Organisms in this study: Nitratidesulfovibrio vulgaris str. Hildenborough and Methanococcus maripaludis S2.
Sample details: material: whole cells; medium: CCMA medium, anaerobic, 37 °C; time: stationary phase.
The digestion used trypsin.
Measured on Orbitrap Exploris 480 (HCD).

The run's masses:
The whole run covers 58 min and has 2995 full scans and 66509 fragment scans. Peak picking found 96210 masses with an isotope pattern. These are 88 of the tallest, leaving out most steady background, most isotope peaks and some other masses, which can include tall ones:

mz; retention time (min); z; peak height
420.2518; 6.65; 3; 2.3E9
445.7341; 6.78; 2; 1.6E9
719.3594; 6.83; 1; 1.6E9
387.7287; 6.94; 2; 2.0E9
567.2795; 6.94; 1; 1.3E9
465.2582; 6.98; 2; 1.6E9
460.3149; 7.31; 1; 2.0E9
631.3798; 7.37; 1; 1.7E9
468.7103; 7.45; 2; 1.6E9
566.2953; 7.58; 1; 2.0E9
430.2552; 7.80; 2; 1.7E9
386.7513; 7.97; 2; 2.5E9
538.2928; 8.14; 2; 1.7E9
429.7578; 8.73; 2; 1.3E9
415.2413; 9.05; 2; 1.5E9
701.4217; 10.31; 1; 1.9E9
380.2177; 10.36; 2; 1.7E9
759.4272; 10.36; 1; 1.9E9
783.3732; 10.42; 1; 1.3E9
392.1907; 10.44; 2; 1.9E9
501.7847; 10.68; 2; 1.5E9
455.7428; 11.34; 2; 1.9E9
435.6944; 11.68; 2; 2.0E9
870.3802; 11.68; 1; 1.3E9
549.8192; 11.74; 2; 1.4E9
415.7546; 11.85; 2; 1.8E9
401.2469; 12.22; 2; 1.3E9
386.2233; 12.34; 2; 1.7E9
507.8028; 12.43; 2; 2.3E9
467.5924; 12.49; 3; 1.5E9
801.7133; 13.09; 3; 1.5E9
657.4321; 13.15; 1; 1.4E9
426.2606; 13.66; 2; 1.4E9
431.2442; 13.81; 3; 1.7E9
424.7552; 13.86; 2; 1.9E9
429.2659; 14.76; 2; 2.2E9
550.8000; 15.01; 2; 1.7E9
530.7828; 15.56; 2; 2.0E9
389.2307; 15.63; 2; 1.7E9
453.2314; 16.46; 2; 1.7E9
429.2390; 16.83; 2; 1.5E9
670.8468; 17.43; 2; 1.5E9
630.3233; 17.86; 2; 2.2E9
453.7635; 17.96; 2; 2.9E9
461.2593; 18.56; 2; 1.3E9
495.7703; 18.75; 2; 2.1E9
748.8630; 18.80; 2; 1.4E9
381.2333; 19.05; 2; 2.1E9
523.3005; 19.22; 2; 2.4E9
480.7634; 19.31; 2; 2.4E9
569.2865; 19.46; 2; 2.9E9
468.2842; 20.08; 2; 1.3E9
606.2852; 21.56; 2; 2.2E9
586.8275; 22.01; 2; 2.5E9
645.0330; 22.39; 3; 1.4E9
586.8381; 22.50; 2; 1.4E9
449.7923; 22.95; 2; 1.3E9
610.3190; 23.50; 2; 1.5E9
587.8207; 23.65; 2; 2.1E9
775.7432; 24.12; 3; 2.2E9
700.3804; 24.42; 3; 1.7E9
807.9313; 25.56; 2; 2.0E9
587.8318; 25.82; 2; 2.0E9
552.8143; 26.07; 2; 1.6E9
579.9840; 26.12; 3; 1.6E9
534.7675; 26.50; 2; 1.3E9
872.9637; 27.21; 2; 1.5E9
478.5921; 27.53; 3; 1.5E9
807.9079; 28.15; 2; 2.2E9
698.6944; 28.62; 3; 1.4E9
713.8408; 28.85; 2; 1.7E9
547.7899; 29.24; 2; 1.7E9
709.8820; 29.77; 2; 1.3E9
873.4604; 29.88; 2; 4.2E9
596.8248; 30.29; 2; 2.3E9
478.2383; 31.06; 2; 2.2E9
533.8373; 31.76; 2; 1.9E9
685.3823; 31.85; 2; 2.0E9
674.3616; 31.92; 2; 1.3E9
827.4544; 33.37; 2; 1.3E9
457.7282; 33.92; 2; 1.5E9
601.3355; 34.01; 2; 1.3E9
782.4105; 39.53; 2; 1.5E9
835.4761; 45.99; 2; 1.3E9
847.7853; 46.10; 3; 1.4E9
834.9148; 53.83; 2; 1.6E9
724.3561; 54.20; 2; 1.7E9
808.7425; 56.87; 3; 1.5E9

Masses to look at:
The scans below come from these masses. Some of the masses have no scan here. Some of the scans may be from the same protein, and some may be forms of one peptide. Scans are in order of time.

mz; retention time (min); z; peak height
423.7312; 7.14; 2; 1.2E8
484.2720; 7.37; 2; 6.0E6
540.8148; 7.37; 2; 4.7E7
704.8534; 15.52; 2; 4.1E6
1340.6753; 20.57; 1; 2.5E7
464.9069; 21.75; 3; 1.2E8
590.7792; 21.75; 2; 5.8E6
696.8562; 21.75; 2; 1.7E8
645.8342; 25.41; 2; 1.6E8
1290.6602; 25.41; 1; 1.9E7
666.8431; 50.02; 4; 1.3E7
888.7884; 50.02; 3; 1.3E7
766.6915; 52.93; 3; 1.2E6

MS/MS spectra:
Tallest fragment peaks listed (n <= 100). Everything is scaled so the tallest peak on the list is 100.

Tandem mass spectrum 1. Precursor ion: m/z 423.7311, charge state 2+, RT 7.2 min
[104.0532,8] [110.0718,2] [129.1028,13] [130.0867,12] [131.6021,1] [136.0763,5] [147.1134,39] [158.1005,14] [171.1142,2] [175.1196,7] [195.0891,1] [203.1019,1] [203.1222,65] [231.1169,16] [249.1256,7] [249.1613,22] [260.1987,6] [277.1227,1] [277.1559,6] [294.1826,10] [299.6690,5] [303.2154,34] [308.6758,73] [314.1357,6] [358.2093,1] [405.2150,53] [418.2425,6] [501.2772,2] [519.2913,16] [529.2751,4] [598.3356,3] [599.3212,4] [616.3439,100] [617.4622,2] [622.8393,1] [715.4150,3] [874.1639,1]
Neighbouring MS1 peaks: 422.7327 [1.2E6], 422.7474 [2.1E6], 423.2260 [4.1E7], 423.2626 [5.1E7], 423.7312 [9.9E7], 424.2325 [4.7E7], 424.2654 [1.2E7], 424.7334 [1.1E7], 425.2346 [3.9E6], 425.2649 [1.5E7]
Rank 1: MVPTDKR
Conf.: confident, 99%
Source protein: 3-deoxy-D-manno-octulosonate cytidylyltransferase (DVU_0341, Q72F73, Nitratidesulfovibrio vulgaris)
Identified fragments:
175.1196  y1
303.2154  y2
418.2425  y3
519.2913  y4
616.3439  y5
308.6758  y5^2
715.4150  y6
358.2093  y6^2
231.1169  b2
501.2772  y4-H2O
598.3356  y5-H2O
599.3212  y5-NH3
299.6690  y5-H2O^2
203.1222  a2
314.1357  internal PTD
104.0532  immonium M

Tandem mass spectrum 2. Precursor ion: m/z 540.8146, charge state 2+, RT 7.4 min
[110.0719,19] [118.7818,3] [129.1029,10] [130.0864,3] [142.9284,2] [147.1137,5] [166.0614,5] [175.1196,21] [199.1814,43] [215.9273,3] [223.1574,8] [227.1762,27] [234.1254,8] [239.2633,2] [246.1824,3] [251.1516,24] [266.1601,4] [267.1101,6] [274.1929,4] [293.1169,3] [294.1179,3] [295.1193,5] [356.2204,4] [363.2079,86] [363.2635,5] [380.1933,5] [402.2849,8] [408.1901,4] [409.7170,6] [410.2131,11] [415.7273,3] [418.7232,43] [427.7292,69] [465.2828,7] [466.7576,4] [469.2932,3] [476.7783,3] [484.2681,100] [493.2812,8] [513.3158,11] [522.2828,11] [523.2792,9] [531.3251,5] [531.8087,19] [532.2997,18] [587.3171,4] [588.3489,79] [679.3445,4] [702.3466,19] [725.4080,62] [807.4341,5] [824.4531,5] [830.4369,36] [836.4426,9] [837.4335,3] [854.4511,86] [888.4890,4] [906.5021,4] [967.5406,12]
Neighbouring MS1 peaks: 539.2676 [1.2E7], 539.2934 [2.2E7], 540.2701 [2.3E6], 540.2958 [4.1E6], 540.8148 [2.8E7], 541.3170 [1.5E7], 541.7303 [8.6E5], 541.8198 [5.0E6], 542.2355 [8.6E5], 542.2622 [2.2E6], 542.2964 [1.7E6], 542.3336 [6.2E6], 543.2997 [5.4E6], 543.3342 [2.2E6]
Rank 1: ILEHGEKVR
Conf.: confident, 99%
Source protein: 3-deoxy-D-manno-octulosonate cytidylyltransferase (DVU_0341, Q72F73, Nitratidesulfovibrio vulgaris)
Identified fragments:
175.1196  y1
402.2849  y3
531.3251  y4
588.3489  y5
725.4080  y6
363.2079  y6^2
854.4511  y7
427.7292  y7^2
967.5406  y8
484.2681  y8^2
227.1762  b2
356.2204  b3
493.2812  b4
679.3445  b6
807.4341  b7
906.5021  b8
513.3158  y4-H2O
836.4426  y7-H2O
837.4335  y7-NH3
418.7232  y7-H2O^2
888.4890  b8-H2O
199.1814  a2
465.2828  a4
531.8087  precursor-H2O^2
532.2997  precursor-NH3^2
267.1101  internal EH
380.1933  internal LEH
110.0719  immonium H

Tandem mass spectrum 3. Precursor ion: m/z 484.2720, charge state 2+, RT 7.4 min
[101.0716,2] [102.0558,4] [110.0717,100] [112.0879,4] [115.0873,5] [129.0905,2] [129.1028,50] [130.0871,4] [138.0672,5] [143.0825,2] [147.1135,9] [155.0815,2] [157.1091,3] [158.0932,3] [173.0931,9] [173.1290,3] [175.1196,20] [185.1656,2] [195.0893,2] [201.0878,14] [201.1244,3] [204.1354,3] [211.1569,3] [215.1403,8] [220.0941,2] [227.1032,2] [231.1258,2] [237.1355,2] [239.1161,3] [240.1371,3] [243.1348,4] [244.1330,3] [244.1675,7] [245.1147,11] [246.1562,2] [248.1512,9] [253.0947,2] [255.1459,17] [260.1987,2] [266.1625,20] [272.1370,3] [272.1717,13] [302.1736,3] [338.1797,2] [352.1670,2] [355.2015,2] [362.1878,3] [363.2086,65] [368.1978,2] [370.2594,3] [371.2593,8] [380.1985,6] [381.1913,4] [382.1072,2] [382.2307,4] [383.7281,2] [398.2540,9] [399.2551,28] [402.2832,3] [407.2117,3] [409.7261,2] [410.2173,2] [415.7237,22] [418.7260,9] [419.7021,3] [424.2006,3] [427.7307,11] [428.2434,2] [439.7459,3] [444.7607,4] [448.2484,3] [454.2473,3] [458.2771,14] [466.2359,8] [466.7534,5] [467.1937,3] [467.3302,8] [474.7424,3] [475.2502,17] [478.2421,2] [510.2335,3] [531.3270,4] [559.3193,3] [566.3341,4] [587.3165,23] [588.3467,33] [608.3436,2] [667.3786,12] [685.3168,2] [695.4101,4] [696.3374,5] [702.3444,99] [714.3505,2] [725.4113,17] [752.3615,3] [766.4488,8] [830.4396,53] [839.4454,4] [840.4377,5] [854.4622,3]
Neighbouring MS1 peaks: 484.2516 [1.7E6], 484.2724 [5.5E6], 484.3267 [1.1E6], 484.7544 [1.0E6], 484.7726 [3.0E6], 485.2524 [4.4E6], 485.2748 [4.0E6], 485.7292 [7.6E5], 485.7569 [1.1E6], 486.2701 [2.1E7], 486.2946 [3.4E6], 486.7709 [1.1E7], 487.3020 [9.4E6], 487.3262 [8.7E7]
Against scan 2, the neutral mass is about 113.09 Da lighter. The two peak together, so the shorter may have broken off the longer in the ion source. Shared peaks include scan 2's y1, y3, y4, y5, y6, y6^2, y7 and y7^2. Moved by the same mass: scan 2's b3 to 243.1348 (b2 here), b4 to 380.1985 (b3 here).
Rank 1: LEHGEKVR
Conf.: confident, 99%
Source protein: 3-deoxy-D-manno-octulosonate cytidylyltransferase (DVU_0341, Q72F73, Nitratidesulfovibrio vulgaris)
Identified fragments:
175.1196  y1
402.2832  y3
531.3270  y4
266.1625  y4^2
588.3467  y5
725.4113  y6
363.2086  y6^2
854.4622  y7
427.7307  y7^2
243.1348  b2
380.1985  b3
157.1091  y1-H2O
158.0932  y1-NH3
418.7260  y7-H2O^2
362.1878  b3-H2O
215.1403  a2
102.0558  immonium E
110.0717  immonium H
112.0879  immonium R-NH3

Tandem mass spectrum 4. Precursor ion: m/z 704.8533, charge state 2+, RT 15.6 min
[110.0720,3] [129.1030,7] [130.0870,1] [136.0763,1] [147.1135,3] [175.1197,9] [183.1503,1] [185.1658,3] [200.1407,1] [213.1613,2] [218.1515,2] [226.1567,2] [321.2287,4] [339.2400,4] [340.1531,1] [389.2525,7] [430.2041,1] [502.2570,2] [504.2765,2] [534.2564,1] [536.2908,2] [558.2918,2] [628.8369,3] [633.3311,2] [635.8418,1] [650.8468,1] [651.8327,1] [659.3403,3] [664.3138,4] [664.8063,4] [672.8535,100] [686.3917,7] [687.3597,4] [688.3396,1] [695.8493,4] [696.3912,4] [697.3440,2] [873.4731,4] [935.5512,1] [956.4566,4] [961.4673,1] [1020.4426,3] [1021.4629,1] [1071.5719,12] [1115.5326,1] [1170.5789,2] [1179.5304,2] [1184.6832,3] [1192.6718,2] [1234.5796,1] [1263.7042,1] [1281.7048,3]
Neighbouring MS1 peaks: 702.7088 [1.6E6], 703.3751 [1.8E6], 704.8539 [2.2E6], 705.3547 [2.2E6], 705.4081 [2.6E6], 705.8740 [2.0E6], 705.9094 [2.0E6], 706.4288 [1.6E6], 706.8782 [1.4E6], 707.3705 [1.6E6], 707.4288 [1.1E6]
Rank 1: VIEM[Oxidation]MREDTLR
Conf.: possible, 50%
Also possible: VIEMM[Oxidation]REDTLR, possible, 40%
The site of the modification is ambiguous.
Source protein: 3-deoxy-D-manno-octulosonate cytidylyltransferase (DVU_0341, Q72F73, Nitratidesulfovibrio vulgaris)
Identified fragments, assuming the first:
175.1197  y1
389.2525  y3
504.2765  y4
633.3311  y5
534.2564  y8^2
213.1613  b2
1020.4426  b8
1234.5796  b10
502.2570  y8-CH4SO^2
1179.5304  y9-NH3
956.4566  b8-CH4SO
185.1658  a2
672.8535  precursor-CH4SO^2
695.8493  precursor-H2O^2

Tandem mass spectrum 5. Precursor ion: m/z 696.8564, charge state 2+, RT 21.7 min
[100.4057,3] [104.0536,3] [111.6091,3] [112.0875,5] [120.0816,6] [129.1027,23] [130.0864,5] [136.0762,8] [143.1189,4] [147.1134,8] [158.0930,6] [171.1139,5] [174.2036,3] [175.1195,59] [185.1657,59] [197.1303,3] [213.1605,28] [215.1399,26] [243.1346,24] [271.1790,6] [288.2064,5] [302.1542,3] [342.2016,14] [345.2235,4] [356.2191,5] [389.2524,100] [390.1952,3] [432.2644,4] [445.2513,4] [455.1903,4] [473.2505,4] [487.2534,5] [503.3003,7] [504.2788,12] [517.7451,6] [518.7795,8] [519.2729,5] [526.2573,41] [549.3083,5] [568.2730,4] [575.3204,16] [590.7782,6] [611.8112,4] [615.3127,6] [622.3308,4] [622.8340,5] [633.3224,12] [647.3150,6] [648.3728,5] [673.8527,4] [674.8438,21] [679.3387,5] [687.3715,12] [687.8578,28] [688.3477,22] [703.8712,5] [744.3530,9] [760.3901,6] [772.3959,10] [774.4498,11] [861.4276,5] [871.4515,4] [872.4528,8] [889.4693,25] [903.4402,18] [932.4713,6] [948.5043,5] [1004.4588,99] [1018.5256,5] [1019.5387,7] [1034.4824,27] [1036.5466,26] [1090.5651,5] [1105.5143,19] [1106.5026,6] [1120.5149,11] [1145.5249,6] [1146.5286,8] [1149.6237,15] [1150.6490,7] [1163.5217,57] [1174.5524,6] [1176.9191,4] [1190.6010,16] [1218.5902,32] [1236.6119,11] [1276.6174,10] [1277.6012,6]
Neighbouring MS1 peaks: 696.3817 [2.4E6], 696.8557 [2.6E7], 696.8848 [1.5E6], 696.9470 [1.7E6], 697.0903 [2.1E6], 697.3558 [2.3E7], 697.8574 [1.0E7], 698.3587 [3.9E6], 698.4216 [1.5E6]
Rank 1: VIEMMREDTLR
Conf.: confident, 99%
Source protein: 3-deoxy-D-manno-octulosonate cytidylyltransferase (DVU_0341, Q72F73, Nitratidesulfovibrio vulgaris)
Identified fragments:
175.1195  y1
288.2064  y2
389.2524  y3
504.2788  y4
633.3224  y5
526.2573  y8^2
590.7782  y9^2
647.3150  y10^2
213.1605  b2
342.2016  b3
760.3901  b6
1004.4588  b8
1105.5143  b9
1218.5902  b10
158.0930  y1-NH3
271.1790  y2-NH3
487.2534  y4-NH3
615.3127  y5-H2O
772.3959  y6-NH3
903.4402  y7-NH3
1034.4824  y8-NH3
517.7451  y8-NH3^2
1163.5217  y9-NH3
1276.6174  y10-NH3
185.1657  a2
1190.6010  a10
688.3477  precursor-NH3^2
197.1303  internal TL-H2O
215.1399  internal TL
243.1346  internal IE
104.0536  immonium M
112.0875  immonium R-NH3

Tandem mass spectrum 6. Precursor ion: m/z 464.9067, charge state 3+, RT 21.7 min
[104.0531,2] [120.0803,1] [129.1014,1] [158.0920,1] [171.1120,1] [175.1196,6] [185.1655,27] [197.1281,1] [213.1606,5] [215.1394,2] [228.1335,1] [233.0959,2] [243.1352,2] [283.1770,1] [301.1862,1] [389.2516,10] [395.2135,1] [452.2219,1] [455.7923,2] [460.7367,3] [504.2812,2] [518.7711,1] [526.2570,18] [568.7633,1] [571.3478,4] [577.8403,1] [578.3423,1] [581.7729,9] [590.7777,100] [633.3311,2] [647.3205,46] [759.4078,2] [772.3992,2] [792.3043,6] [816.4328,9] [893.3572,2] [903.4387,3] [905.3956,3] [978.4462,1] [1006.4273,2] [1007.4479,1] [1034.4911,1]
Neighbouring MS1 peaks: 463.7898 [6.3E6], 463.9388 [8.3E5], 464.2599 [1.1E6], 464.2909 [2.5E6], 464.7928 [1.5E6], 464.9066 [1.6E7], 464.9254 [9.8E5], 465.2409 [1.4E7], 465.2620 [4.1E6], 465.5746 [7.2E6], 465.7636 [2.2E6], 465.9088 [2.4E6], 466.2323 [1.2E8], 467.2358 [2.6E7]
Same neutral mass as scan 5, at another charge and at about the same time. The peaks in common include scan 5's b2, y1, y3, y4, y8^2, y9^2 and y10^2.
Rank 1: VIEMMREDTLR
Conf.: confident, 99%
Source protein: 3-deoxy-D-manno-octulosonate cytidylyltransferase (DVU_0341, Q72F73, Nitratidesulfovibrio vulgaris)
Identified fragments:
175.1196  y1
389.2516  y3
504.2812  y4
395.2135  y6^2
460.7367  y7^2
526.2570  y8^2
590.7777  y9^2
647.3205  y10^2
213.1606  b2
158.0920  y1-NH3
772.3992  y6-NH3
903.4387  y7-NH3
452.2219  y7-NH3^2
581.7729  y9-H2O^2
185.1655  a2
197.1281  internal TL-H2O
215.1394  internal TL
243.1352  internal IE
104.0531  immonium M
Apparently also in the isolation window: IGGMPVIDK (2+, m/z 465.26): b2 171.1120, b3 228.1335, y5 571.3478, y7 759.4078, y8 816.4328

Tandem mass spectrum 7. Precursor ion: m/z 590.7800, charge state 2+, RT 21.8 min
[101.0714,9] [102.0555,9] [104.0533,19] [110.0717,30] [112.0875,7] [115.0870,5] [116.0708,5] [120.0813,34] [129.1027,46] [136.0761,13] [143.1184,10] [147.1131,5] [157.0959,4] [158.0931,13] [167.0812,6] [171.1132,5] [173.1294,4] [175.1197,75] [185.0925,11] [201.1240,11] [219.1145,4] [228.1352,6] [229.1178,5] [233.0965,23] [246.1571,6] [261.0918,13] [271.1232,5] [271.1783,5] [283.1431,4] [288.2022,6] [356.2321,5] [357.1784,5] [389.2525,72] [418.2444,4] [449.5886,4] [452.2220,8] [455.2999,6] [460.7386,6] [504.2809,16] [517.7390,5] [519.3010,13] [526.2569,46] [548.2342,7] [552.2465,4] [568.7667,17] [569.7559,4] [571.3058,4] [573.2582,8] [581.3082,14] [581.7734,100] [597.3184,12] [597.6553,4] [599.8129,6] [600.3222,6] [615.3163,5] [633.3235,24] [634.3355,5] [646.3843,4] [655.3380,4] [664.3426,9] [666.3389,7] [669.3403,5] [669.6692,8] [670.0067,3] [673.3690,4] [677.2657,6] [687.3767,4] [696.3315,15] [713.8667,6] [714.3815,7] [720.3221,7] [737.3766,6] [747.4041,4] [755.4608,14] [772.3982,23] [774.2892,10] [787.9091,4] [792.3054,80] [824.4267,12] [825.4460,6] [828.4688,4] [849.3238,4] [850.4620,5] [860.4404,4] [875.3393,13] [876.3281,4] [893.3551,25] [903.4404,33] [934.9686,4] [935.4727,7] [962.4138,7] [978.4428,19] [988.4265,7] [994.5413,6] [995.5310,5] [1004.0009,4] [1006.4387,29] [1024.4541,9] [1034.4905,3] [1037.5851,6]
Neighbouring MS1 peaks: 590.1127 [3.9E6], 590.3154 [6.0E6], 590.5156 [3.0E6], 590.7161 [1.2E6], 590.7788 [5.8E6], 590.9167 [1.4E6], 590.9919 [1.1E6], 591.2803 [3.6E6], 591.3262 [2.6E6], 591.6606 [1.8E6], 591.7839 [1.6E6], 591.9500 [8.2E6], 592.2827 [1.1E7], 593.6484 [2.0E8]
Compared with scan 5, the neutral mass is about 212.15 Da lighter. The two peak together, so the shorter may have broken off the longer in the ion source. The peaks in common include scan 5's y1, y2, y3, y4, y5 and y8^2. Shifted by that mass: that scan's b6 to 548.2342 (b4 here), b8 to 792.3054 (b6 here), b9 to 893.3551 (b7 here), b10 to 1006.4387 (b8 here).
Rank 1: EMMREDTLR
Conf.: confident, 99%
Source protein: 3-deoxy-D-manno-octulosonate cytidylyltransferase (DVU_0341, Q72F73, Nitratidesulfovibrio vulgaris)
Identified fragments:
175.1197  y1
288.2022  y2
389.2525  y3
504.2809  y4
633.3235  y5
460.7386  y7^2
526.2569  y8^2
261.0918  b2
548.2342  b4
792.3054  b6
893.3551  b7
1006.4387  b8
158.0931  y1-NH3
271.1783  y2-NH3
615.3163  y5-H2O
772.3982  y6-NH3
903.4404  y7-NH3
452.2220  y7-NH3^2
1034.4905  y8-NH3
517.7390  y8-NH3^2
774.2892  b6-H2O
875.3393  b7-H2O
876.3281  b7-NH3
988.4265  b8-H2O
102.0555  a1
233.0965  a2
978.4428  a8
581.7734  precursor-H2O^2
104.0533  immonium M
112.0875  immonium R-NH3

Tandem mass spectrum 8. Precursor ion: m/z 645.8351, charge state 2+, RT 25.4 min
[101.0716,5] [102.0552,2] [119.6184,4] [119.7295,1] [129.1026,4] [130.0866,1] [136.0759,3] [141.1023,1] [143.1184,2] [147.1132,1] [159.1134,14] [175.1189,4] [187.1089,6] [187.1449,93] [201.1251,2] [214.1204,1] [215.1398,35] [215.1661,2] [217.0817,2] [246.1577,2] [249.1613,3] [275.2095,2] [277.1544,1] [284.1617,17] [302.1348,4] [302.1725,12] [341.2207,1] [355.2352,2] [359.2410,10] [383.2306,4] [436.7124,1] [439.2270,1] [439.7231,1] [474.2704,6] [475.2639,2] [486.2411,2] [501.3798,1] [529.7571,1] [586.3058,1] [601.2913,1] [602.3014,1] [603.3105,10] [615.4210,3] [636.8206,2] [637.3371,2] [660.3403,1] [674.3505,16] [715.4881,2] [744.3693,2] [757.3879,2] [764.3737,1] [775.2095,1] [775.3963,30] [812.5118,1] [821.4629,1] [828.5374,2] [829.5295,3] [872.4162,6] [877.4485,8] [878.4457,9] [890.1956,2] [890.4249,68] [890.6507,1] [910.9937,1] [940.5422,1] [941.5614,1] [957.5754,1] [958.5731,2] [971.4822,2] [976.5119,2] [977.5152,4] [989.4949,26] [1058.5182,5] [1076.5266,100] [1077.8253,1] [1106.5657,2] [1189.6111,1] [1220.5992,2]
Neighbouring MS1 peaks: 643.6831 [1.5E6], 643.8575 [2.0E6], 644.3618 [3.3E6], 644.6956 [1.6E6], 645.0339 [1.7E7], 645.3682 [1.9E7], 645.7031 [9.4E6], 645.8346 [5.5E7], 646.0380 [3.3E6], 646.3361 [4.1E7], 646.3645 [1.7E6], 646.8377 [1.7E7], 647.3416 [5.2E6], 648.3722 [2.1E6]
Rank 1: TLSVDTAEDLAR
Conf.: confident, 99%
Source protein: 3-deoxy-D-manno-octulosonate cytidylyltransferase (DVU_0341, Q72F73, Nitratidesulfovibrio vulgaris)
Identified fragments:
175.1189  y1
246.1577  y2
359.2410  y3
474.2704  y4
603.3105  y5
674.3505  y6
775.3963  y7
890.4249  y8
989.4949  y9
1076.5266  y10
1189.6111  y11
215.1398  b2
302.1725  b3
757.3879  y7-H2O
872.4162  y8-H2O
436.7124  y8-H2O^2
971.4822  y9-H2O
486.2411  y9-H2O^2
1058.5182  y10-H2O
529.7571  y10-H2O^2
586.3058  y11-H2O^2
284.1617  b3-H2O
383.2306  b4-H2O
187.1449  a2
159.1134  internal SV-CO
187.1089  internal SV
201.1251  internal LS
217.0817  internal DT
302.1348  internal SVD
102.0552  immonium E
Apparently also in the isolation window: LYIRDTDVENVNILKK (3+, m/z 645.04): y1 147.1132, y2 275.2095, b2 277.1544, y4 501.3798, y5 615.4210, y7 828.5374, b7 877.4485, y8 957.5754, b8 976.5119

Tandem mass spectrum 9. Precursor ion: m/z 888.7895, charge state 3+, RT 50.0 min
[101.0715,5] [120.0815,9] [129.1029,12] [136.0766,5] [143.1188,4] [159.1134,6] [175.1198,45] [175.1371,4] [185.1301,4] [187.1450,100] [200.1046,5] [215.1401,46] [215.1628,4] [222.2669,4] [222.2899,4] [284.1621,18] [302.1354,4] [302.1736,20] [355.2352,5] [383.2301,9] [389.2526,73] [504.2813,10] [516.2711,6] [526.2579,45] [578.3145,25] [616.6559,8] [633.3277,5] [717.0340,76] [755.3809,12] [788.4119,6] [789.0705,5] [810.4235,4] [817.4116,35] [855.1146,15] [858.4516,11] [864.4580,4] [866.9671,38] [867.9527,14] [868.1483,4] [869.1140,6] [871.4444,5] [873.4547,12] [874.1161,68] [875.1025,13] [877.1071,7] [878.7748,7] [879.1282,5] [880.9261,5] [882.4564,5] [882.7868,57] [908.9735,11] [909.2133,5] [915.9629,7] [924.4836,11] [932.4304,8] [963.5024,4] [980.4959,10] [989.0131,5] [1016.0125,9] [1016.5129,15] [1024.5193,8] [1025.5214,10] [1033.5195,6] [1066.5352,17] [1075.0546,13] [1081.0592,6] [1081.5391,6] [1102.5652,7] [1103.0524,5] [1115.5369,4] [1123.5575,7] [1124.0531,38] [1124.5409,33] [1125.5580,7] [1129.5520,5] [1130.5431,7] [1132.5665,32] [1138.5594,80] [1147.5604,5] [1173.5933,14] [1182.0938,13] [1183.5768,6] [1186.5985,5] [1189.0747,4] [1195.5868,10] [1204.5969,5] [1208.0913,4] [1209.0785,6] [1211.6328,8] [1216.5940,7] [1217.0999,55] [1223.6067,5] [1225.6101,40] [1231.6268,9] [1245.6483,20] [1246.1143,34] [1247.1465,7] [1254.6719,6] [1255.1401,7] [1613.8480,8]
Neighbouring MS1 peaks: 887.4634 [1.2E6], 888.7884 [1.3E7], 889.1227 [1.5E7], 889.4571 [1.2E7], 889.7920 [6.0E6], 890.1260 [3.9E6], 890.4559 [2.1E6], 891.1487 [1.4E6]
Compared with scan 6, this peptide measures about 1271.65 Da heavier. Shared peaks include scan 6's y1, y3, y4 and y8^2.
Rank 1: TLSVDTAEDLARVIEMMREDTLR
Conf.: confident, 99%
Source protein: 3-deoxy-D-manno-octulosonate cytidylyltransferase (DVU_0341, Q72F73, Nitratidesulfovibrio vulgaris)
Identified fragments:
175.1198  y1
389.2526  y3
504.2813  y4
633.3277  y5
526.2579  y8^2
810.4235  y13^2
866.9671  y14^2
924.4836  y15^2
989.0131  y16^2
1024.5193  y17^2
1075.0546  y18^2
1132.5665  y19^2
1182.0938  y20^2
1225.6101  y21^2
215.1401  b2
302.1736  b3
516.2711  b5
817.4116  b8
932.4304  b9
1613.8480  b15
1016.5129  b18^2
1081.0592  b19^2
1138.5594  b20^2
1189.0747  b21^2
858.4516  y14-NH3^2
915.9629  y15-NH3^2
980.4959  y16-NH3^2
1016.0125  y17-NH3^2
1066.5352  y18-NH3^2
1123.5575  y19-H2O^2
1124.0531  y19-NH3^2
1173.5933  y20-NH3^2
1216.5940  y21-H2O^2
1217.0999  y21-NH3^2
284.1621  b3-H2O
383.2301  b4-H2O
1129.5520  b20-H2O^2
187.1450  a2
882.7868  precursor-H2O^3
185.1301  internal LA
302.1354  internal SVD

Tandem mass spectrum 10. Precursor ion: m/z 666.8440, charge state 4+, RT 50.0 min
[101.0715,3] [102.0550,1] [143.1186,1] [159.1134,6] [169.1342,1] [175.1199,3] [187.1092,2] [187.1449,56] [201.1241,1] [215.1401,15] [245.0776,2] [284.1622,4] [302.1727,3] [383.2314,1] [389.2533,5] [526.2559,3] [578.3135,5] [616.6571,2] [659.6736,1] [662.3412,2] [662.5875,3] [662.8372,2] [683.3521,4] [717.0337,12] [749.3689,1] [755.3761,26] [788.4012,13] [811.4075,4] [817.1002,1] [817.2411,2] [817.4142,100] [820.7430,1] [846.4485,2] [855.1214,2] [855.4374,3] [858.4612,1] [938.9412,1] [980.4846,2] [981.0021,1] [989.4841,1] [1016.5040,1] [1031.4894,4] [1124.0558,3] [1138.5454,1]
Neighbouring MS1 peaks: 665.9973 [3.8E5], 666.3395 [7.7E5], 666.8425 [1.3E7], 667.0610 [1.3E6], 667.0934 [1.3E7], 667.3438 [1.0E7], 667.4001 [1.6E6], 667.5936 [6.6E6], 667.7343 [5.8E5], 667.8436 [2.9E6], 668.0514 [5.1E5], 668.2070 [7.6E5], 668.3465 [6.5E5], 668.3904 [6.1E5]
The same neutral mass as scan 9, at another charge and at about the same time. Recurring here: scan 9's b2, b3, b20^2, y1, y3 and y8^2.
Rank 1: TLSVDTAEDLARVIEMMREDTLR
Conf.: confident, 99%
Source protein: 3-deoxy-D-manno-octulosonate cytidylyltransferase (DVU_0341, Q72F73, Nitratidesulfovibrio vulgaris)
Identified fragments:
175.1199  y1
389.2533  y3
526.2559  y8^2
578.3135  y14^3
616.6571  y15^3
659.6736  y16^3
683.3521  y17^3
717.0337  y18^3
755.3761  y19^3
788.4012  y20^3
817.4142  y21^3
215.1401  b2
302.1727  b3
1138.5454  b20^2
858.4612  y14-NH3^2
980.4846  y16-NH3^2
1124.0558  y19-NH3^2
284.1622  b3-H2O
383.2314  b4-H2O
187.1449  a2
662.3412  precursor-H2O^4
662.5875  precursor-NH3^4
159.1134  internal SV-CO
187.1092  internal SV
201.1241  internal LS
245.0776  internal ED
102.0550  immonium E
662.8372  precursor-NH3^4 13C

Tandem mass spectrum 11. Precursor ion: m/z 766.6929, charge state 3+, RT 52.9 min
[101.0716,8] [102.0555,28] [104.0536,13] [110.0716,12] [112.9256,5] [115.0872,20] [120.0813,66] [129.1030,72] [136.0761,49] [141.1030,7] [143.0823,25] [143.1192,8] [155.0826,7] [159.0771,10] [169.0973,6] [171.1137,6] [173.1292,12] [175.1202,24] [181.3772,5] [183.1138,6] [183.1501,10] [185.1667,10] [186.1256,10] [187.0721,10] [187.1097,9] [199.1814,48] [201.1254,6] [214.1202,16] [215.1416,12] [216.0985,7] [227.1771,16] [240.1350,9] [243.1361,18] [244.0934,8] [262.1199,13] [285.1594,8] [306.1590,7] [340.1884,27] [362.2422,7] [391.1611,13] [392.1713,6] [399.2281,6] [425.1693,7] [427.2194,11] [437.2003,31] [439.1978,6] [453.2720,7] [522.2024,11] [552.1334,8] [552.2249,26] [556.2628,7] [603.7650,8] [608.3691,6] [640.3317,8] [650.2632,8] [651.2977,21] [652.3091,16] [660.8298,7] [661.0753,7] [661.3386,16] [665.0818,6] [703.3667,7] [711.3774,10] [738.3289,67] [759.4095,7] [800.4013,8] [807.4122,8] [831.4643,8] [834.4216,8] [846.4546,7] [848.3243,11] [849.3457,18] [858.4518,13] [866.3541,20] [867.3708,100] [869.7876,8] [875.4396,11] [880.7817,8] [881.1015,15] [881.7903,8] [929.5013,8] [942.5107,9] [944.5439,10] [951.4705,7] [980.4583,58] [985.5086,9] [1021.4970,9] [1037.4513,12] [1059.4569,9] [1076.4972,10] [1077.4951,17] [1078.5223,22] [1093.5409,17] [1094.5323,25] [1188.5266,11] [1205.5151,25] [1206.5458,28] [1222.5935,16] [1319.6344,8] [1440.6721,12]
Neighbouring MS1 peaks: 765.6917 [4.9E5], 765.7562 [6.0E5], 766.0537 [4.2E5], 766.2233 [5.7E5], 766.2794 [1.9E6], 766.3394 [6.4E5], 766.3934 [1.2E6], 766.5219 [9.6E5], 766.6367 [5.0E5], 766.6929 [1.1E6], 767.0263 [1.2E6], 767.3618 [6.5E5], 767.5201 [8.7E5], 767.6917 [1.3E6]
Rank 1: FNEMQESPLEIIESVDMMR
Conf.: confident, 99%
Source protein: 3-deoxy-D-manno-octulosonate cytidylyltransferase (DVU_0341, Q72F73, Nitratidesulfovibrio vulgaris)
Identified fragments:
175.1202  y1
306.1590  y2
437.2003  y3
552.2249  y4
651.2977  y5
738.3289  y6
867.3708  y7
980.4583  y8
1093.5409  y9
1222.5935  y10
262.1199  b2
391.1611  b3
522.2024  b4
650.2632  b5
1205.5151  b10
848.3243  b7-H2O
1059.4569  b9-NH3
340.1884  internal PLE
427.2194  internal ESPL
453.2720  internal PLEI
101.0716  immonium Q
102.0555  immonium E
104.0536  immonium M
120.0813  immonium F

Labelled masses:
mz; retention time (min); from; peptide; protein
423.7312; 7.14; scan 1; MVPTDKR; 3-deoxy-D-manno-octulosonate cytidylyltransferase (Q72F73)
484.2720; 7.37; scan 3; LEHGEKVR; 3-deoxy-D-manno-octulosonate cytidylyltransferase (Q72F73)
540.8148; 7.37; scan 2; ILEHGEKVR; 3-deoxy-D-manno-octulosonate cytidylyltransferase (Q72F73)
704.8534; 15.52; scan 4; VIEM[Oxidation]MREDTLR (site uncertain); 3-deoxy-D-manno-octulosonate cytidylyltransferase (Q72F73)
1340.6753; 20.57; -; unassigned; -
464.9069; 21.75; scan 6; VIEMMREDTLR; 3-deoxy-D-manno-octulosonate cytidylyltransferase (Q72F73)
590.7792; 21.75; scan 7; EMMREDTLR; 3-deoxy-D-manno-octulosonate cytidylyltransferase (Q72F73)
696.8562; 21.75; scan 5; VIEMMREDTLR; 3-deoxy-D-manno-octulosonate cytidylyltransferase (Q72F73)
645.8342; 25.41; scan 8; TLSVDTAEDLAR; 3-deoxy-D-manno-octulosonate cytidylyltransferase (Q72F73)
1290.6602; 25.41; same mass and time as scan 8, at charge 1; TLSVDTAEDLAR; 3-deoxy-D-manno-octulosonate cytidylyltransferase (Q72F73)
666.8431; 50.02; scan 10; TLSVDTAEDLARVIEMMREDTLR; 3-deoxy-D-manno-octulosonate cytidylyltransferase (Q72F73)
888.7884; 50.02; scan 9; TLSVDTAEDLARVIEMMREDTLR; 3-deoxy-D-manno-octulosonate cytidylyltransferase (Q72F73)
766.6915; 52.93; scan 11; FNEMQESPLEIIESVDMMR; 3-deoxy-D-manno-octulosonate cytidylyltransferase (Q72F73)

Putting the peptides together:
- Scans 1, 2, 3, 4, 5, 6, 7, 8, 9, 10 and 11: 8 peptides of 3-deoxy-D-manno-octulosonate cytidylyltransferase (DVU_0341, Q72F73, Nitratidesulfovibrio vulgaris). These scans cover residues 194-251 of its 256 residues.